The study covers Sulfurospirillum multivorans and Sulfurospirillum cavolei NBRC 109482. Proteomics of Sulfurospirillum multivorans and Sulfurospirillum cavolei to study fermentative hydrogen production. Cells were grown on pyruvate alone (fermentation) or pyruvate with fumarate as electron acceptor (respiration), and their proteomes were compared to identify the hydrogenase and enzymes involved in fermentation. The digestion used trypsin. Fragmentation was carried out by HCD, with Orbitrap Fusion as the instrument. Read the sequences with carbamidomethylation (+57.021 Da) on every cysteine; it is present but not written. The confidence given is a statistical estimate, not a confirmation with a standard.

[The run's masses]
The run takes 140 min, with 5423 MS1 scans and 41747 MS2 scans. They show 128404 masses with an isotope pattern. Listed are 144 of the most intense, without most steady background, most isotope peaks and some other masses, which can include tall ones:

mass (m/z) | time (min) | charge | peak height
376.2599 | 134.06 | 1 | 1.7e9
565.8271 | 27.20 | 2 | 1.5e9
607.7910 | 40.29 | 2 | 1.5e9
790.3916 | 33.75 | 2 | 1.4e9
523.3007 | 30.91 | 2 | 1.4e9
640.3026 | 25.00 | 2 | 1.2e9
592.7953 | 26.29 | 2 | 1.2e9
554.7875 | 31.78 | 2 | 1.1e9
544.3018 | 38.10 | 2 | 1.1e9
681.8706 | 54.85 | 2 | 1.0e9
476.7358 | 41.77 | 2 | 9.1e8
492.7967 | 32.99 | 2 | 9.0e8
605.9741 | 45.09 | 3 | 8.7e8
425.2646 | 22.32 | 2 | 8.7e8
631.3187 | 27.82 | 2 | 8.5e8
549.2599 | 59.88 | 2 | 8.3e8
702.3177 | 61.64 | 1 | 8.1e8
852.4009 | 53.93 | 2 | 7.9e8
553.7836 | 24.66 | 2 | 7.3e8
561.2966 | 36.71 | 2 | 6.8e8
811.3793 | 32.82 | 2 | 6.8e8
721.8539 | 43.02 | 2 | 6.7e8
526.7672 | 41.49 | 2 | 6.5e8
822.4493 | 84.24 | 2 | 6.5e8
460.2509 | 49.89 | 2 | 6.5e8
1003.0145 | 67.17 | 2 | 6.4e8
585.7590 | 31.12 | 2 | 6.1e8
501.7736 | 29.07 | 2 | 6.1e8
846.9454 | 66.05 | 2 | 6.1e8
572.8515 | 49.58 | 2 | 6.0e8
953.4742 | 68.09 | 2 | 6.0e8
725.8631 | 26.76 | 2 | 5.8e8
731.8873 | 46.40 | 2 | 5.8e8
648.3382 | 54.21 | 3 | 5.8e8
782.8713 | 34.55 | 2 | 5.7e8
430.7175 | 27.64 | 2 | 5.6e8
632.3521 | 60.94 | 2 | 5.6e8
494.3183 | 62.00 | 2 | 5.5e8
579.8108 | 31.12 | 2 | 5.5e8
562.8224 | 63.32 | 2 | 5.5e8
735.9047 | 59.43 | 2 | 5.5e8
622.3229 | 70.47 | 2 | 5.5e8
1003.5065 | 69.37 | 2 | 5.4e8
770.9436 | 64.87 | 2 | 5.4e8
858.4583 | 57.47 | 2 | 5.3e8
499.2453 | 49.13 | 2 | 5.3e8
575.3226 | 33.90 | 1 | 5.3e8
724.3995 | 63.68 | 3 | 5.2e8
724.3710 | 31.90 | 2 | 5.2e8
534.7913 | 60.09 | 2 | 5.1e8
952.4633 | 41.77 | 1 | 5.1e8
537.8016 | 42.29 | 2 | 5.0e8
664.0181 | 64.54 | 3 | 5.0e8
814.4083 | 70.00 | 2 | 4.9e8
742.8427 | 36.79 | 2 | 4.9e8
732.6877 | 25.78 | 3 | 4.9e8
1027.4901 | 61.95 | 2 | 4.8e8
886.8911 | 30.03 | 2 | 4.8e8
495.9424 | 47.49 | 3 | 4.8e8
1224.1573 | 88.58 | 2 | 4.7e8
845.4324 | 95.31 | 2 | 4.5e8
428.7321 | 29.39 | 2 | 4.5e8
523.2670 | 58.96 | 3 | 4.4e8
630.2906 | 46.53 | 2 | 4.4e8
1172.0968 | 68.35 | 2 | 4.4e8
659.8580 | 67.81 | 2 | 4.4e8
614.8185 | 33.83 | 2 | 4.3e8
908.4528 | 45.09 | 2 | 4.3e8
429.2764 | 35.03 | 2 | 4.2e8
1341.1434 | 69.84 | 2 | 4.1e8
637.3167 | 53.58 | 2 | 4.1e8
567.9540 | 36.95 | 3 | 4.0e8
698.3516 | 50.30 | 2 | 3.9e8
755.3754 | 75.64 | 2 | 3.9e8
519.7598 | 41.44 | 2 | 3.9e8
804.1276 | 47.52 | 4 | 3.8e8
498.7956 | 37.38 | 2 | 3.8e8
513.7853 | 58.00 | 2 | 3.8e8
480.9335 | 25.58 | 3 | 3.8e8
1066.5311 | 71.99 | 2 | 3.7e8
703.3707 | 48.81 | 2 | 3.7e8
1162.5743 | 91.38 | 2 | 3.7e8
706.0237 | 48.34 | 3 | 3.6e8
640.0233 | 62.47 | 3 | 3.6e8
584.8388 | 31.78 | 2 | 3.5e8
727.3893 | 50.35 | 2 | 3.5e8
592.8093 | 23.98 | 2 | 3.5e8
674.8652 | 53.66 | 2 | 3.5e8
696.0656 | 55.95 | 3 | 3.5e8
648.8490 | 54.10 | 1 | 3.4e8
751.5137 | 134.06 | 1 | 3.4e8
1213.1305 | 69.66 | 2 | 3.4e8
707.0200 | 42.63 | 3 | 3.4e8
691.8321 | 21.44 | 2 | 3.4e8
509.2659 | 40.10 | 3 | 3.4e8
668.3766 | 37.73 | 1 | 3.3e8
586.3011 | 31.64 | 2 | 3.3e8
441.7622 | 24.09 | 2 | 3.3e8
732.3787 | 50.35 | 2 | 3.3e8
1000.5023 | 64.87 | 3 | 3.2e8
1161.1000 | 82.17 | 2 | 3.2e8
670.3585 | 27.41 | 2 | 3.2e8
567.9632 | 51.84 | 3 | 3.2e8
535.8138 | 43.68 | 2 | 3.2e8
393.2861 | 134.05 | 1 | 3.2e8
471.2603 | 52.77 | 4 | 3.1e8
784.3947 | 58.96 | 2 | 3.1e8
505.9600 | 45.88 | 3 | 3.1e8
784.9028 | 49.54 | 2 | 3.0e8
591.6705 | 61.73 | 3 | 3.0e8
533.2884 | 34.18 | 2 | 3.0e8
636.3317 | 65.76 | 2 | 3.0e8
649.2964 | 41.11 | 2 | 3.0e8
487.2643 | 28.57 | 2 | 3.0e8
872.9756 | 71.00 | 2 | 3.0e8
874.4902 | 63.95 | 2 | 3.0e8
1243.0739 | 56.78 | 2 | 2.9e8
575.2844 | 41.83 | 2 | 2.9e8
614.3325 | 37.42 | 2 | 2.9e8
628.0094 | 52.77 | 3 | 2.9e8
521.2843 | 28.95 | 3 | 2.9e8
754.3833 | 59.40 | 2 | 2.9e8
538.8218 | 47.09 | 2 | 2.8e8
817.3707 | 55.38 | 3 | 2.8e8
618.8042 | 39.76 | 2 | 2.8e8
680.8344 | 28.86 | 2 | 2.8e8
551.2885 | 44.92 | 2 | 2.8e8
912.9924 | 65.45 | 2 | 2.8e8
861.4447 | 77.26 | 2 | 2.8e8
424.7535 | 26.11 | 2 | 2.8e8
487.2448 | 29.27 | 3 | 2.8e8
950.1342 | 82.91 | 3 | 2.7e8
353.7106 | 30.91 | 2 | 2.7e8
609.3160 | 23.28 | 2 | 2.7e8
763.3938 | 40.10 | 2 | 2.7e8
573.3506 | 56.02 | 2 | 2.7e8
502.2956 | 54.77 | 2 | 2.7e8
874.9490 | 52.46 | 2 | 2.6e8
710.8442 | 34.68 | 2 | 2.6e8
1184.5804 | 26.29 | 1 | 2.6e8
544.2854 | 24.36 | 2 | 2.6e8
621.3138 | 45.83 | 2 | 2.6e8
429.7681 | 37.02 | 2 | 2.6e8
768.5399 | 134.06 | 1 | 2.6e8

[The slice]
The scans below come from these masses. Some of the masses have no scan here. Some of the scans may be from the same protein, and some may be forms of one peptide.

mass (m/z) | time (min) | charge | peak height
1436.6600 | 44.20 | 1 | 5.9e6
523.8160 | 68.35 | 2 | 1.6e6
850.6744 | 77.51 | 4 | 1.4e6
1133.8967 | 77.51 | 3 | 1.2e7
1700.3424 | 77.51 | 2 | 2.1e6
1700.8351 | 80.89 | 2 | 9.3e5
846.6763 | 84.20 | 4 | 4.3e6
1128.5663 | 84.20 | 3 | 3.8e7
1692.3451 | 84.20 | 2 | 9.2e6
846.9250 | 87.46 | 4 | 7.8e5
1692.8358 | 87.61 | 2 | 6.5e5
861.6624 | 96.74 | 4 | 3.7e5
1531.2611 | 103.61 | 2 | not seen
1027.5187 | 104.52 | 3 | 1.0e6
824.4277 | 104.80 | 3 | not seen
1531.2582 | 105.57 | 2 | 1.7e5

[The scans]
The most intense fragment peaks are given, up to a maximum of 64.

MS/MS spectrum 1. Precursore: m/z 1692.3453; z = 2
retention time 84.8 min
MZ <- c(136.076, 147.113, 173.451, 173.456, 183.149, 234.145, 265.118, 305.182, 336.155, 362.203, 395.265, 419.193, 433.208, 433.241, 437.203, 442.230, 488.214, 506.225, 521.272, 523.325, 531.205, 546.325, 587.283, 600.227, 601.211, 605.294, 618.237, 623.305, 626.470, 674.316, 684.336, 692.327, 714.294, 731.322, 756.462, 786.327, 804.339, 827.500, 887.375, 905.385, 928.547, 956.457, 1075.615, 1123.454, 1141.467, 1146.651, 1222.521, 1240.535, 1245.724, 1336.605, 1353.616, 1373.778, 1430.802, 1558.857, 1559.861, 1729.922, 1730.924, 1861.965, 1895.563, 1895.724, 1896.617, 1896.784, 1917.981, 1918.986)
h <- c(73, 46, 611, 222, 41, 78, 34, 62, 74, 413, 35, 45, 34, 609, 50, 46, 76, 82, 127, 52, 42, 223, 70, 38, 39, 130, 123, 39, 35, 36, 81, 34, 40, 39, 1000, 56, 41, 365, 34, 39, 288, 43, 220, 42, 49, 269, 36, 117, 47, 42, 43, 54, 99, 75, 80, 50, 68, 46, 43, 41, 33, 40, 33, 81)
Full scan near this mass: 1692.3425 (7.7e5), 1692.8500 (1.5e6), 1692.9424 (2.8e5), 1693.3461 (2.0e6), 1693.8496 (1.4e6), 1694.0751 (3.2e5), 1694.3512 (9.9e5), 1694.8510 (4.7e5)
Matches:
- TAYTSVSSDDNVILGMGNGAGGAVAFTAPLIAGASK	confident
Labelled peaks:
- Imm-Y, 136.076
- y1, 147.113
- y2, 234.145
- YT internal, 265.118
- y3, 305.182
- b3, 336.155
- y4, 362.203
- APLI internal, 395.265
- b4-H2O, 419.193
- y5, 433.241
- b4, 437.203
- DNVI internal, 442.230
- b5-H2O, 506.225
- PLIAGA internal, 523.325
- y6, 546.325
- b6-H2O, 605.294
- b6, 623.305
- b7-H2O, 692.327
- y8, 756.462
- y9, 827.500
- y10, 928.547
- y11, 1075.615
- b11-H2O, 1123.454
- b11, 1141.467
- y12, 1146.651
- b12-H2O, 1222.521
- b12, 1240.535
- y13, 1245.724
- b13, 1353.616
- y15, 1373.778
- y16, 1430.802
- y18, 1558.857
- y18 M+1, 1559.861
- y20, 1729.922
- y20 M+1, 1730.924
- y22, 1917.981

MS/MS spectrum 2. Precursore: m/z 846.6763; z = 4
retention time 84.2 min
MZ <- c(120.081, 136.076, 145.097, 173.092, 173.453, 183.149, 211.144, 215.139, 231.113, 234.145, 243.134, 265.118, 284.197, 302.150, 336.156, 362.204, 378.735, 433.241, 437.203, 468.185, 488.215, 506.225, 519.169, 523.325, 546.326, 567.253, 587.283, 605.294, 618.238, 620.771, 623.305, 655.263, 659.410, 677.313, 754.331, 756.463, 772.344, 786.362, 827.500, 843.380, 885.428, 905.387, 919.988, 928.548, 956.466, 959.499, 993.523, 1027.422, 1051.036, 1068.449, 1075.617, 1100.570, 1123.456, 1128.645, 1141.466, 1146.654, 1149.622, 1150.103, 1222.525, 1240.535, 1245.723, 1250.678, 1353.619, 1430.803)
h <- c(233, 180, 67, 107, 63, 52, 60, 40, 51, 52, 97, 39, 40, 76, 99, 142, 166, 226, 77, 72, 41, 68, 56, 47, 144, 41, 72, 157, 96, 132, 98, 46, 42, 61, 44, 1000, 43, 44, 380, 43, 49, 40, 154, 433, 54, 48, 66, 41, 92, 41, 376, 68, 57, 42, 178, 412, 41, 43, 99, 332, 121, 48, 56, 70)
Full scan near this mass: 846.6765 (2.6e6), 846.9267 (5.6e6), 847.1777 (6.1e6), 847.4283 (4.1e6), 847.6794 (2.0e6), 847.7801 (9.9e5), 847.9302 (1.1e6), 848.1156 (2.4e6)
Same neutral mass as scan 1, at another charge. The peaks in common include that scan's y6, y8, y9, y10, y11, y12, y13 and y16.
Matches:
- TAYTSVSSDDNVILGMGNGAGGAVAFTAPLIAGASK	confident
Labelled peaks:
- Imm-F, 120.081
- Imm-Y, 136.076
- a2, 145.097
- b2, 173.092
- PL-CO internal, 183.149
- PL internal, 211.144
- y2, 234.145
- YT internal, 265.118
- ILG internal, 284.197
- b3, 336.156
- y4, 362.204
- y8(2+), 378.735
- y5, 433.241
- b4, 437.203
- b5-H2O, 506.225
- PLIAGA internal, 523.325
- y6, 546.326
- b6-H2O, 605.294
- b6, 623.305
- y7, 659.410
- y8, 756.463
- y9, 827.500
- y10, 928.548
- y22(2+), 959.499
- b10, 1027.422
- y11, 1075.617
- b11-H2O, 1123.456
- y12-H2O, 1128.645
- b11, 1141.466
- y12, 1146.654
- b12-H2O, 1222.525
- b12, 1240.535
- y13, 1245.723
- b13, 1353.619
- y16, 1430.803

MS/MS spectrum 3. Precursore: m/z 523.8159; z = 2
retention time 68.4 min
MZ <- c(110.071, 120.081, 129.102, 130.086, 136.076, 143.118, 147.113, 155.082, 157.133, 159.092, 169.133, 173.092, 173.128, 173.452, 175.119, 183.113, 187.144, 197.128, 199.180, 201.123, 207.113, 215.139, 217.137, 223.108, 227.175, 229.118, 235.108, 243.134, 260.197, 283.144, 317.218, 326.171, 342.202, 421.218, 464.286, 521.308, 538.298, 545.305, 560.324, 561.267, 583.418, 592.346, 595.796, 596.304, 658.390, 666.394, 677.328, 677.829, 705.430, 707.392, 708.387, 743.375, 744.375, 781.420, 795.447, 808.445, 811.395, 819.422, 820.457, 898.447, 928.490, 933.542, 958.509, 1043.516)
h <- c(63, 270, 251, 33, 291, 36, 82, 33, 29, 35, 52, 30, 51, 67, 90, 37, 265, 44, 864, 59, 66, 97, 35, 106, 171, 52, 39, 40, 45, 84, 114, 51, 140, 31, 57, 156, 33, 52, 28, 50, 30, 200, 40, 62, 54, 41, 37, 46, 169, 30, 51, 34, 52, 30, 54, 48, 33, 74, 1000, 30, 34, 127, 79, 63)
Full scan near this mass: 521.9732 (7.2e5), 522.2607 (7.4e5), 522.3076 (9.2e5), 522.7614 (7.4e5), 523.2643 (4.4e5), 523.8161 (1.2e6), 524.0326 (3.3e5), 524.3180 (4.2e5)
Matches:
- LIDLAGFGLK	confident
Labelled peaks:
- Imm-F, 120.081
- y1-H2O, 129.102
- y1-NH3, 130.086
- y1, 147.113
- a2, 199.180
- ID-CO internal, 201.123
- b2, 227.175
- ID internal, 229.118
- y2, 260.197
- y3, 317.218
- b3, 342.202
- y4, 464.286
- y5, 521.308
- y6, 592.346
- y7, 705.430
- y8, 820.457
- y9, 933.542

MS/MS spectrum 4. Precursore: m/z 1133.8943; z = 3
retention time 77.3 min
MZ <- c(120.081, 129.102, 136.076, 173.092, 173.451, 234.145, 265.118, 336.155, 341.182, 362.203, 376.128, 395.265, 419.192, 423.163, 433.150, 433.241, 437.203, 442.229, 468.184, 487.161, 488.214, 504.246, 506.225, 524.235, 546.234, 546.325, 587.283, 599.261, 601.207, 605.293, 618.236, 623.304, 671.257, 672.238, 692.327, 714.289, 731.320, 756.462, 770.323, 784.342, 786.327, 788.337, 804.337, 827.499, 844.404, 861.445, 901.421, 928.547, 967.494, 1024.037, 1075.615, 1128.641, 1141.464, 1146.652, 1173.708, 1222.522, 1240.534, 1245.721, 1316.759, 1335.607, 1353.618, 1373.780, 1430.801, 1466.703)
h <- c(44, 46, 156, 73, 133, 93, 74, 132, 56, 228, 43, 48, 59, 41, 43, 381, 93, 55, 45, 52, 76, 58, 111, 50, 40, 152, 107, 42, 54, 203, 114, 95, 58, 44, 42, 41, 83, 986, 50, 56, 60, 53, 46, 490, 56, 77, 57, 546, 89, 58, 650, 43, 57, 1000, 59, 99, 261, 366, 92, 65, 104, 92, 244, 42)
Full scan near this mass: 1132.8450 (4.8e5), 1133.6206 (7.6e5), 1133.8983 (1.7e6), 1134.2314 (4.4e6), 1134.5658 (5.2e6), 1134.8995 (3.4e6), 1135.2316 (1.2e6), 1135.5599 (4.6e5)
Compared with scan 2, the neutral mass is about 15.98 Da heavier. Recurring here: scan 2's y6, y8, y9, y10, y11, y12, y13 and y16. Shifted by that mass, divided by the ion's charge: scan 2's y22(2+) to 967.494.
Matches:
- TAYTSVSSDDNVILGM(+15.99)GNGAGGAVAFTAPLIAGASK	confident
Labelled peaks:
- Imm-F, 120.081
- y1-H2O, 129.102
- Imm-Y, 136.076
- b2, 173.092
- y2, 234.145
- YT internal, 265.118
- b3, 336.155
- y4, 362.203
- GM(+15.99)GN internal, 376.128
- APLI internal, 395.265
- b4-H2O, 419.192
- y5, 433.241
- b4, 437.203
- DNVI internal, 442.229
- b5-H2O, 506.225
- b5, 524.235
- y6, 546.325
- b6-H2O, 605.293
- b6, 623.304
- b7-H2O, 692.327
- y8, 756.462
- y9, 827.499
- y10, 928.547
- y22(2+), 967.494
- y23(2+), 1024.037
- y11, 1075.615
- y12-H2O, 1128.641
- b11, 1141.464
- y12, 1146.652
- b12-H2O, 1222.522
- b12, 1240.534
- y13, 1245.721
- y14, 1316.759
- b13-H2O, 1335.607
- b13, 1353.618
- y15, 1373.780
- y16, 1430.801
- b14, 1466.703

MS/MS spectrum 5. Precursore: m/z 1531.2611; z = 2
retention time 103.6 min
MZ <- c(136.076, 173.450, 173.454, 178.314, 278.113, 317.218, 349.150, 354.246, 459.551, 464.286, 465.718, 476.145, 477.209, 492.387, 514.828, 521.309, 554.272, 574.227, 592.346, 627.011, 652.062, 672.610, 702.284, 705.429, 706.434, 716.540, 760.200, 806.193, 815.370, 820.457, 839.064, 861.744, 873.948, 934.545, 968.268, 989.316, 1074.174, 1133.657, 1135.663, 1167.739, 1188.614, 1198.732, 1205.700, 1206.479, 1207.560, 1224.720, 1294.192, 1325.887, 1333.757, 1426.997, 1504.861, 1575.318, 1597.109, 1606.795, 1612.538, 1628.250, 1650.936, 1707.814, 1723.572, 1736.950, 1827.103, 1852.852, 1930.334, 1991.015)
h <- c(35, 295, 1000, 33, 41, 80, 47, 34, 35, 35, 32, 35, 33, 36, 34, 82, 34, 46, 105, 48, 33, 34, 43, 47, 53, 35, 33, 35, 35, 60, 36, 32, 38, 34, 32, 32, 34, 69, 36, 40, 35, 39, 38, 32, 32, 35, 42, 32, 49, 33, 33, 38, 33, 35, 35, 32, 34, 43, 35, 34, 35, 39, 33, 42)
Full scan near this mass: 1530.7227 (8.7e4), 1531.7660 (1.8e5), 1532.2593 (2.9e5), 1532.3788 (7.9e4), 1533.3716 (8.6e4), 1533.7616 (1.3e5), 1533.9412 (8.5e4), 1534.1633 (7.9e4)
Against scan 3, this peptide measures about 2014.89 Da heavier. The peaks in common include scan 3's y3, y4, y5, y6, y7 and y8.
Matches:
- YNAAGNAGIGYDGGMFGLQASLIDLAGFGLK	probable
Labelled peaks:
- Imm-Y, 136.076
- b2, 278.113
- y3, 317.218
- b3, 349.150
- y4, 464.286
- b5, 477.209
- y5, 521.309
- b6-NH3, 574.227
- y6, 592.346
- b8-NH3, 702.284
- y7, 705.429
- b9-NH3, 815.370
- y8, 820.457
- y11, 1133.657

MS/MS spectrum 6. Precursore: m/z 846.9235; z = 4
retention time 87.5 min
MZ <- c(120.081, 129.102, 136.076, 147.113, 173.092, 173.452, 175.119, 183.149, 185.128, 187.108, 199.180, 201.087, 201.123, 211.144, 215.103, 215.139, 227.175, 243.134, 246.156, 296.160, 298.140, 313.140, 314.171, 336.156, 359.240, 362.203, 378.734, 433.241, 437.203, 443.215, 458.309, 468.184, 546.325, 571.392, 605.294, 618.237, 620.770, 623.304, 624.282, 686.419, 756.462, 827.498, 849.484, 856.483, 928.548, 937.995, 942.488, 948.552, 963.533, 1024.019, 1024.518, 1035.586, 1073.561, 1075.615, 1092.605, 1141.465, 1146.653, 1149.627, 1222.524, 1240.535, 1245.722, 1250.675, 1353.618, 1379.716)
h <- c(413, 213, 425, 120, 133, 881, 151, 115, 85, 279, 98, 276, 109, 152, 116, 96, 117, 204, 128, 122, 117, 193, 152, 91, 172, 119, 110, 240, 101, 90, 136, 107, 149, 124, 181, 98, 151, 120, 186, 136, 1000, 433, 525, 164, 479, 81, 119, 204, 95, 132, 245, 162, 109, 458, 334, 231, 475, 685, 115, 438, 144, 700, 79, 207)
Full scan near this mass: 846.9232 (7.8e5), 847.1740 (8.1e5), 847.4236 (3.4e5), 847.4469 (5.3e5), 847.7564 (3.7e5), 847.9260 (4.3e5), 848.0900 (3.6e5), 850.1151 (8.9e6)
Against scan 2, this peptide measures about 0.99 Da heavier. Recurring here: scan 2's y6, y8, y8(2+), y9, y10, y11, y12 and y13.
Matches:
- TAYTSVSSDDNVILGMGN(+0.98)GAGGAVAFTAPLIAGASK	likely
- TAYTSVSSDDNVILGMGNGAGGAVAFTAPLIAGASK picked at isotope +1	unlikely
Labelled peaks under the best match:
- Imm-F, 120.081
- y1-H2O, 129.102
- Imm-Y, 136.076
- y1, 147.113
- b2, 173.092
- PL-CO internal, 183.149
- IA internal, 185.128
- SV internal, 187.108
- IL-CO internal, 199.180
- PL internal, 211.144
- IL internal, 227.175
- b3, 336.156
- y4, 362.203
- y8(2+), 378.734
- y5, 433.241
- b4, 437.203
- y6, 546.325
- b6-H2O, 605.294
- b6, 623.304
- y8, 756.462
- y9, 827.498
- y10, 928.548
- y11, 1075.615
- b11, 1141.465
- y12, 1146.653
- b12-H2O, 1222.524
- b12, 1240.535
- y13, 1245.722
- b13, 1353.618

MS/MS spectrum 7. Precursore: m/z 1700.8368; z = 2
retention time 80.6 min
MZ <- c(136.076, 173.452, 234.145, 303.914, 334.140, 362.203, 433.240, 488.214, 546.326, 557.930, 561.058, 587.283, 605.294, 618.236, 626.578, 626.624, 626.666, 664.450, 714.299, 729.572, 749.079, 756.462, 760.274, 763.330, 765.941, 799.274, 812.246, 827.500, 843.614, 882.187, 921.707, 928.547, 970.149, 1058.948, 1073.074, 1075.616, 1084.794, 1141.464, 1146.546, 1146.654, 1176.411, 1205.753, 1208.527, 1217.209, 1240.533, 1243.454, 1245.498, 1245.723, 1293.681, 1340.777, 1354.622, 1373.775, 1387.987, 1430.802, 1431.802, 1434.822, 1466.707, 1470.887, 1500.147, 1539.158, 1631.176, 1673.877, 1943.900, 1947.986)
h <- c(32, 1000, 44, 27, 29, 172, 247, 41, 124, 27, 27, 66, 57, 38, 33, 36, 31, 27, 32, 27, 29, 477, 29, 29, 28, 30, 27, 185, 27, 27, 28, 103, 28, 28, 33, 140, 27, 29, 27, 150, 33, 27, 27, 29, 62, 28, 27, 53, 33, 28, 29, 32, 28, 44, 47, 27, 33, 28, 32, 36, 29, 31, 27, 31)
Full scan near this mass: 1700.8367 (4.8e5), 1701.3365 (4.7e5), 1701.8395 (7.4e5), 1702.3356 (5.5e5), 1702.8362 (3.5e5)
Compared with scan 4, this peptide measures about 1.00 Da heavier. The peaks in common include scan 4's y8, y9, y10, y11, y12, y13, y15 and y16.
Matches:
- TAYTSVSSDDNVILGM(+15.99)GN(+0.98)GAGGAVAFTAPLIAGASK	probable
Labelled peaks:
- Imm-Y, 136.076
- y2, 234.145
- y4, 362.203
- y5, 433.240
- y6, 546.326
- b6-H2O, 605.294
- y8, 756.462
- y9, 827.500
- y10, 928.547
- y11, 1075.616
- b11, 1141.464
- y12, 1146.654
- b12, 1240.533
- y13, 1245.723
- y15, 1373.775
- y16, 1430.802
- y16 M+1, 1431.802
- b14, 1466.707
- y19, 1673.877

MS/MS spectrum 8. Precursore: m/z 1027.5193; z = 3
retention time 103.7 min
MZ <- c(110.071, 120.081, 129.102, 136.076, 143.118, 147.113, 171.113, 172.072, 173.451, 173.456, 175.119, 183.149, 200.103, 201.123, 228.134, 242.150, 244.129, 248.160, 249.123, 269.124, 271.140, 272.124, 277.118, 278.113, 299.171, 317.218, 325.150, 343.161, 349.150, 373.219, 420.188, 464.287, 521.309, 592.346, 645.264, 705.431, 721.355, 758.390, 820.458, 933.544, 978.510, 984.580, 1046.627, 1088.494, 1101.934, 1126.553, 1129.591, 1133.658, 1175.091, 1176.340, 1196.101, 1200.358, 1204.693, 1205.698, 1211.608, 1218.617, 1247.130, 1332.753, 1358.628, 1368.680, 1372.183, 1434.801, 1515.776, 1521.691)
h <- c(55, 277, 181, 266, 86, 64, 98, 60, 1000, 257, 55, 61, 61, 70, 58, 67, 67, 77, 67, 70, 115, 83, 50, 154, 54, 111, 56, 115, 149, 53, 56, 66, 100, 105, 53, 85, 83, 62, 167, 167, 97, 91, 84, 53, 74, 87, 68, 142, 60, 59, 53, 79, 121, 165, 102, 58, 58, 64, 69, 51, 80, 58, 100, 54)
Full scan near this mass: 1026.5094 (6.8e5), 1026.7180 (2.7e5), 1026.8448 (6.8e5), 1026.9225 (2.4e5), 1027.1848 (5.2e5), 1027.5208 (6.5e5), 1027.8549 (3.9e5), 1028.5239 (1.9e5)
Matches:
- YNAAGNAGIGYDGGM(+15.99)FGLQASLIDLAGFGLK picked at isotope +3	probable
Labelled peaks:
- Imm-F, 120.081
- y1-H2O, 129.102
- Imm-Y, 136.076
- y1, 147.113
- AAG internal, 200.103
- GIG internal, 228.134
- AGI internal, 242.150
- b2, 278.113
- GLQ internal, 299.171
- y3, 317.218
- b3, 349.150
- b4, 420.188
- y4, 464.287
- y5, 521.309
- y6, 592.346
- b7-NH3, 645.264
- y7, 705.431
- y8, 820.458
- y9, 933.544
- y10, 1046.627
- y11, 1133.658
- y12, 1204.693
- y12 M+1, 1205.698
- y13, 1332.753

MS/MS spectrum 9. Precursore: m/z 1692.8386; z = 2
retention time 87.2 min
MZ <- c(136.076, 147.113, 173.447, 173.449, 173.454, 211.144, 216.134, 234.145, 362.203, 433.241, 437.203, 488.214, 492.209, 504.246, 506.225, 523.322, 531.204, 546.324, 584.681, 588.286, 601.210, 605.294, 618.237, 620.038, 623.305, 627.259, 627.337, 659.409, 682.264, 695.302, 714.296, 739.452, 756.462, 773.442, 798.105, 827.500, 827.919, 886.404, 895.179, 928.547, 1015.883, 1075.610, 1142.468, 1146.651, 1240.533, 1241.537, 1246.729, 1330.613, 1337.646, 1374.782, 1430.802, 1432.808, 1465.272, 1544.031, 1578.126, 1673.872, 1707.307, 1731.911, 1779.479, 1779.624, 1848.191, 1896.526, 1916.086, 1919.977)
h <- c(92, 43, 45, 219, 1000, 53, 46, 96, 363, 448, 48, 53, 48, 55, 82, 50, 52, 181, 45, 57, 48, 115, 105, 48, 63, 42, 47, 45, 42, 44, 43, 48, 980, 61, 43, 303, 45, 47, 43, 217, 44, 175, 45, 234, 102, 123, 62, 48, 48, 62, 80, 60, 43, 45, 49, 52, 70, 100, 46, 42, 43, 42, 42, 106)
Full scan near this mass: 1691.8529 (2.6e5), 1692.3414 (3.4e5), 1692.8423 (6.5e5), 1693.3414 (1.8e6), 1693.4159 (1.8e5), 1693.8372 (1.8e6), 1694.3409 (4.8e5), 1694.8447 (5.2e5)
Against scan 2, the neutral mass is about 0.99 Da heavier. Recurring here: that scan's y6, y7, y8, y9, y10, y11, y12 and y16.
Matches:
- TAYTSVSSDDNVILGMGN(+0.98)GAGGAVAFTAPLIAGASK	likely
- TAYTSVSSDDN(+0.98)VILGMGNGAGGAVAFTAPLIAGASK	unlikely
Labelled peaks under the best match:
- Imm-Y, 136.076
- y1, 147.113
- PL internal, 211.144
- y2-H2O, 216.134
- y2, 234.145
- y4, 362.203
- y5, 433.241
- b4, 437.203
- b5-H2O, 506.225
- PLIAGA internal, 523.322
- y6, 546.324
- b6-H2O, 605.294
- b6, 623.305
- y7, 659.409
- y8, 756.462
- y9, 827.500
- y10, 928.547
- y11, 1075.610
- y12, 1146.651
- b12, 1240.533
- b12 M+1, 1241.537
- y16, 1430.802
- y19, 1673.872

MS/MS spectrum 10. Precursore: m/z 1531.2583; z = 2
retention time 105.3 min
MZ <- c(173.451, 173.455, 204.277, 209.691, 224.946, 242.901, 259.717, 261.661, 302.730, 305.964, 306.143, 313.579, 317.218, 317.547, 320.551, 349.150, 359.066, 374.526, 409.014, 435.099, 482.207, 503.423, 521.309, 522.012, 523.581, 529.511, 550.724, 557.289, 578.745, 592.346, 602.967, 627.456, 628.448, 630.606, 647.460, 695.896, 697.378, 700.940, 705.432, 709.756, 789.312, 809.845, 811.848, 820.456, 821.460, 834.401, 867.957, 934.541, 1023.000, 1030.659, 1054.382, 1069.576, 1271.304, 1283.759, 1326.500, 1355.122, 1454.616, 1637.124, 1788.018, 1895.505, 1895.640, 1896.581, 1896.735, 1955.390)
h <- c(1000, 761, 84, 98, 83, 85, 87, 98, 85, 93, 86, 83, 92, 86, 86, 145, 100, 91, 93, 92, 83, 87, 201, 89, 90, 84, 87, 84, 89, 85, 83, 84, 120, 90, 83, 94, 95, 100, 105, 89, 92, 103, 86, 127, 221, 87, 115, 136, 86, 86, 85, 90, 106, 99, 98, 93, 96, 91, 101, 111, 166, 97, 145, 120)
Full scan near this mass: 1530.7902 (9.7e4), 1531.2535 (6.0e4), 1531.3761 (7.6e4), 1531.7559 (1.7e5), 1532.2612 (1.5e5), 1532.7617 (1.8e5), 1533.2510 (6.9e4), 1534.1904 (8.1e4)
The same precursor as scan 5, but 2 min later. Shared peaks include that scan's b3, y3, y5, y6, y7 and y8.
Matches:
- YNAAGNAGIGYDGGMFGLQASLIDLAGFGLK	possible
Labelled peaks:
- y3, 317.218
- b3, 349.150
- y5, 521.309
- y6, 592.346
- y7, 705.432
- y8, 820.456

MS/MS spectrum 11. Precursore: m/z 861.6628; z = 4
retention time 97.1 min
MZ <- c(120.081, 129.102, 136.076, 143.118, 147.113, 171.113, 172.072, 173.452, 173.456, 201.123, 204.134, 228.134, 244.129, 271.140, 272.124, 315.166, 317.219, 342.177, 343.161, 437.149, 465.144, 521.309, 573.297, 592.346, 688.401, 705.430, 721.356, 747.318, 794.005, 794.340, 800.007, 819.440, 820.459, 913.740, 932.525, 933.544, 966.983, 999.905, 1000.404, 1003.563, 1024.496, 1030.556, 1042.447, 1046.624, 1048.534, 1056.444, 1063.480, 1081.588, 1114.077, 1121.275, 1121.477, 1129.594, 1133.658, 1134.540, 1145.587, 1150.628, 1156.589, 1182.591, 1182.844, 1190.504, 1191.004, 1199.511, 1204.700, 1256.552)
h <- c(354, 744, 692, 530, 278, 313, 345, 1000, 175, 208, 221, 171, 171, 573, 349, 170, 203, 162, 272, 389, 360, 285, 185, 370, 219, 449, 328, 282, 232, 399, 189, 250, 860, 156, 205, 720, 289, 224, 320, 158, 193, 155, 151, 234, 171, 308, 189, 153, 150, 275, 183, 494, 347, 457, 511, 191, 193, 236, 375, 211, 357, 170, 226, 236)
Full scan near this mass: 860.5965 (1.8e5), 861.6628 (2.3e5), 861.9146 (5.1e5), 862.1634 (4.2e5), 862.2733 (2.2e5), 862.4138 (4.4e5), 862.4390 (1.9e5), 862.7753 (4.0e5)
Matches:
- TDKYNAAGNAGIGYDGGMFGLQASLIDLAGFGLK with a calcium ion in place of two protons (+37.947 Da) (unlocalised)	possible
Labelled peaks:
- Imm-F, 120.081
- y1-H2O, 129.102
- Imm-Y, 136.076
- y1, 147.113
- GIG internal, 228.134
- y3, 317.219
- y5, 521.309
- y6, 592.346
- y7-NH3, 688.401
- y7, 705.430
- y8, 820.459
- y9, 933.544
- b20(2+), 999.905
- b20(2+) M+1, 1000.404
- y20(2+), 1024.496
- y10, 1046.624
- b21(2+), 1056.444
- b11, 1063.480
- y11, 1133.658
- y22(2+), 1134.540
- b24-H2O(2+), 1190.504
- b24-NH3(2+), 1191.004
- b24(2+), 1199.511
- y12, 1204.700

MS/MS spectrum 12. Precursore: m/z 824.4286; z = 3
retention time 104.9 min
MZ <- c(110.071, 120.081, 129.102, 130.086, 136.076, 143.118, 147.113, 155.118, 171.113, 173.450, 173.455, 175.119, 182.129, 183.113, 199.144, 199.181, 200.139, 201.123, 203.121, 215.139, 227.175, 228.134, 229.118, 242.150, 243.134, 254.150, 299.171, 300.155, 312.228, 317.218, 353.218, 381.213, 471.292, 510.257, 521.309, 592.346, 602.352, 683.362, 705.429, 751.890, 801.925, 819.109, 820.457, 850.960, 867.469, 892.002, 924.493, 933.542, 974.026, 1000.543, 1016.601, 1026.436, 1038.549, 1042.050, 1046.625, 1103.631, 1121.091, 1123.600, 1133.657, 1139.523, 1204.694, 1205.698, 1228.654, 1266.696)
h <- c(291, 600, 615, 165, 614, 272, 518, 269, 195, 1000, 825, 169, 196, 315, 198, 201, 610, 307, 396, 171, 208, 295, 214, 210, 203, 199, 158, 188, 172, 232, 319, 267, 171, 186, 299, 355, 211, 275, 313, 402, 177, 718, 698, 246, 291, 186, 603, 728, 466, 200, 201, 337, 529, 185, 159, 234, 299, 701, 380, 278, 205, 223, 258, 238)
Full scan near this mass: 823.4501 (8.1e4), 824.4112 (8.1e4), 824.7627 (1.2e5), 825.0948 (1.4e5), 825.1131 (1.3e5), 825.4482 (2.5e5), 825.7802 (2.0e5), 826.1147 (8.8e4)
Relative to scan 5, the neutral mass is about 590.24 Da lighter. The peaks in common include that scan's y3, y5, y6, y7, y8 and y11.
Matches:
- AGIGYDGGMFGLQASLIDLAGFGLK	confident
Labelled peaks:
- Imm-F, 120.081
- y1-H2O, 129.102
- y1-NH3, 130.086
- Imm-Y, 136.076
- y1, 147.113
- GIG internal, 228.134
- b3, 242.150
- b4, 299.171
- DLA internal, 300.155
- y3, 317.218
- y7(2+), 353.218
- y5, 521.309
- y6, 592.346
- y7, 705.429
- y8, 820.457
- y9, 933.542
- b11, 1026.436
- y10, 1046.625
- y11, 1133.657
- b12, 1139.523
- y12, 1204.694
- y12 M+1, 1205.698

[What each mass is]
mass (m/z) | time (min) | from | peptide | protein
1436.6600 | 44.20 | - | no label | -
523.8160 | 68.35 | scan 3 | LIDLAGFGLK | Outer membrane porin (A0AA86ALN7)
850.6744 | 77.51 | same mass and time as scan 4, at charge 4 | TAYTSVSSDDNVILGM(+15.99)GNGAGGAVAFTAPLIAGASK | Outer membrane porin (A0AA86ALN7)
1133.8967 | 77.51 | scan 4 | TAYTSVSSDDNVILGM(+15.99)GNGAGGAVAFTAPLIAGASK | Outer membrane porin (A0AA86ALN7)
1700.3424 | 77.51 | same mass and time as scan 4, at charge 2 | TAYTSVSSDDNVILGM(+15.99)GNGAGGAVAFTAPLIAGASK | Outer membrane porin (A0AA86ALN7)
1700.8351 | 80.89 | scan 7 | TAYTSVSSDDNVILGM(+15.99)GN(+0.98)GAGGAVAFTAPLIAGASK | Outer membrane porin (A0AA86ALN7)
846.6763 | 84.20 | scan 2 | TAYTSVSSDDNVILGMGNGAGGAVAFTAPLIAGASK | Outer membrane porin (A0AA86ALN7)
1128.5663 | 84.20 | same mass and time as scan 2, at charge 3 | TAYTSVSSDDNVILGMGNGAGGAVAFTAPLIAGASK | Outer membrane porin (A0AA86ALN7)
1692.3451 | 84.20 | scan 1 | TAYTSVSSDDNVILGMGNGAGGAVAFTAPLIAGASK | Outer membrane porin (A0AA86ALN7)
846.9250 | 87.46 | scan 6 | TAYTSVSSDDNVILGMGN(+0.98)GAGGAVAFTAPLIAGASK (uncertain) | Outer membrane porin (A0AA86ALN7)
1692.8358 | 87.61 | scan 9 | TAYTSVSSDDNVILGMGN(+0.98)GAGGAVAFTAPLIAGASK (site uncertain) | Outer membrane porin (A0AA86ALN7)
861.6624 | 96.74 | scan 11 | TDKYNAAGNAGIGYDGGMFGLQASLIDLAGFGLK plus a calcium ion in place of two protons (+37.947 Da), site not determined (only a guess) | Outer membrane porin (A0AA86ALN7), if the peptide is right
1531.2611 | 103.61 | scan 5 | YNAAGNAGIGYDGGMFGLQASLIDLAGFGLK | Outer membrane porin (A0AA86ALN7)
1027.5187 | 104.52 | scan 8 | YNAAGNAGIGYDGGM(+15.99)FGLQASLIDLAGFGLK picked at isotope +3 | Outer membrane porin (A0AA86ALN7)
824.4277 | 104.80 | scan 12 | AGIGYDGGMFGLQASLIDLAGFGLK | Outer membrane porin (A0AA86ALN7)
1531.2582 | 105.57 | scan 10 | YNAAGNAGIGYDGGMFGLQASLIDLAGFGLK (uncertain) | Outer membrane porin (A0AA86ALN7), if the peptide is right

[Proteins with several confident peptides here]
- Scans 1, 2, 3, 4, 5, 6, 7, 8, 9 and 12: 4 peptides of Outer membrane porin (SMUL_0627, A0AA86ALN7). These scans cover residues 274-340 of its 442 residues. Scans 10 and 11 may belong here too.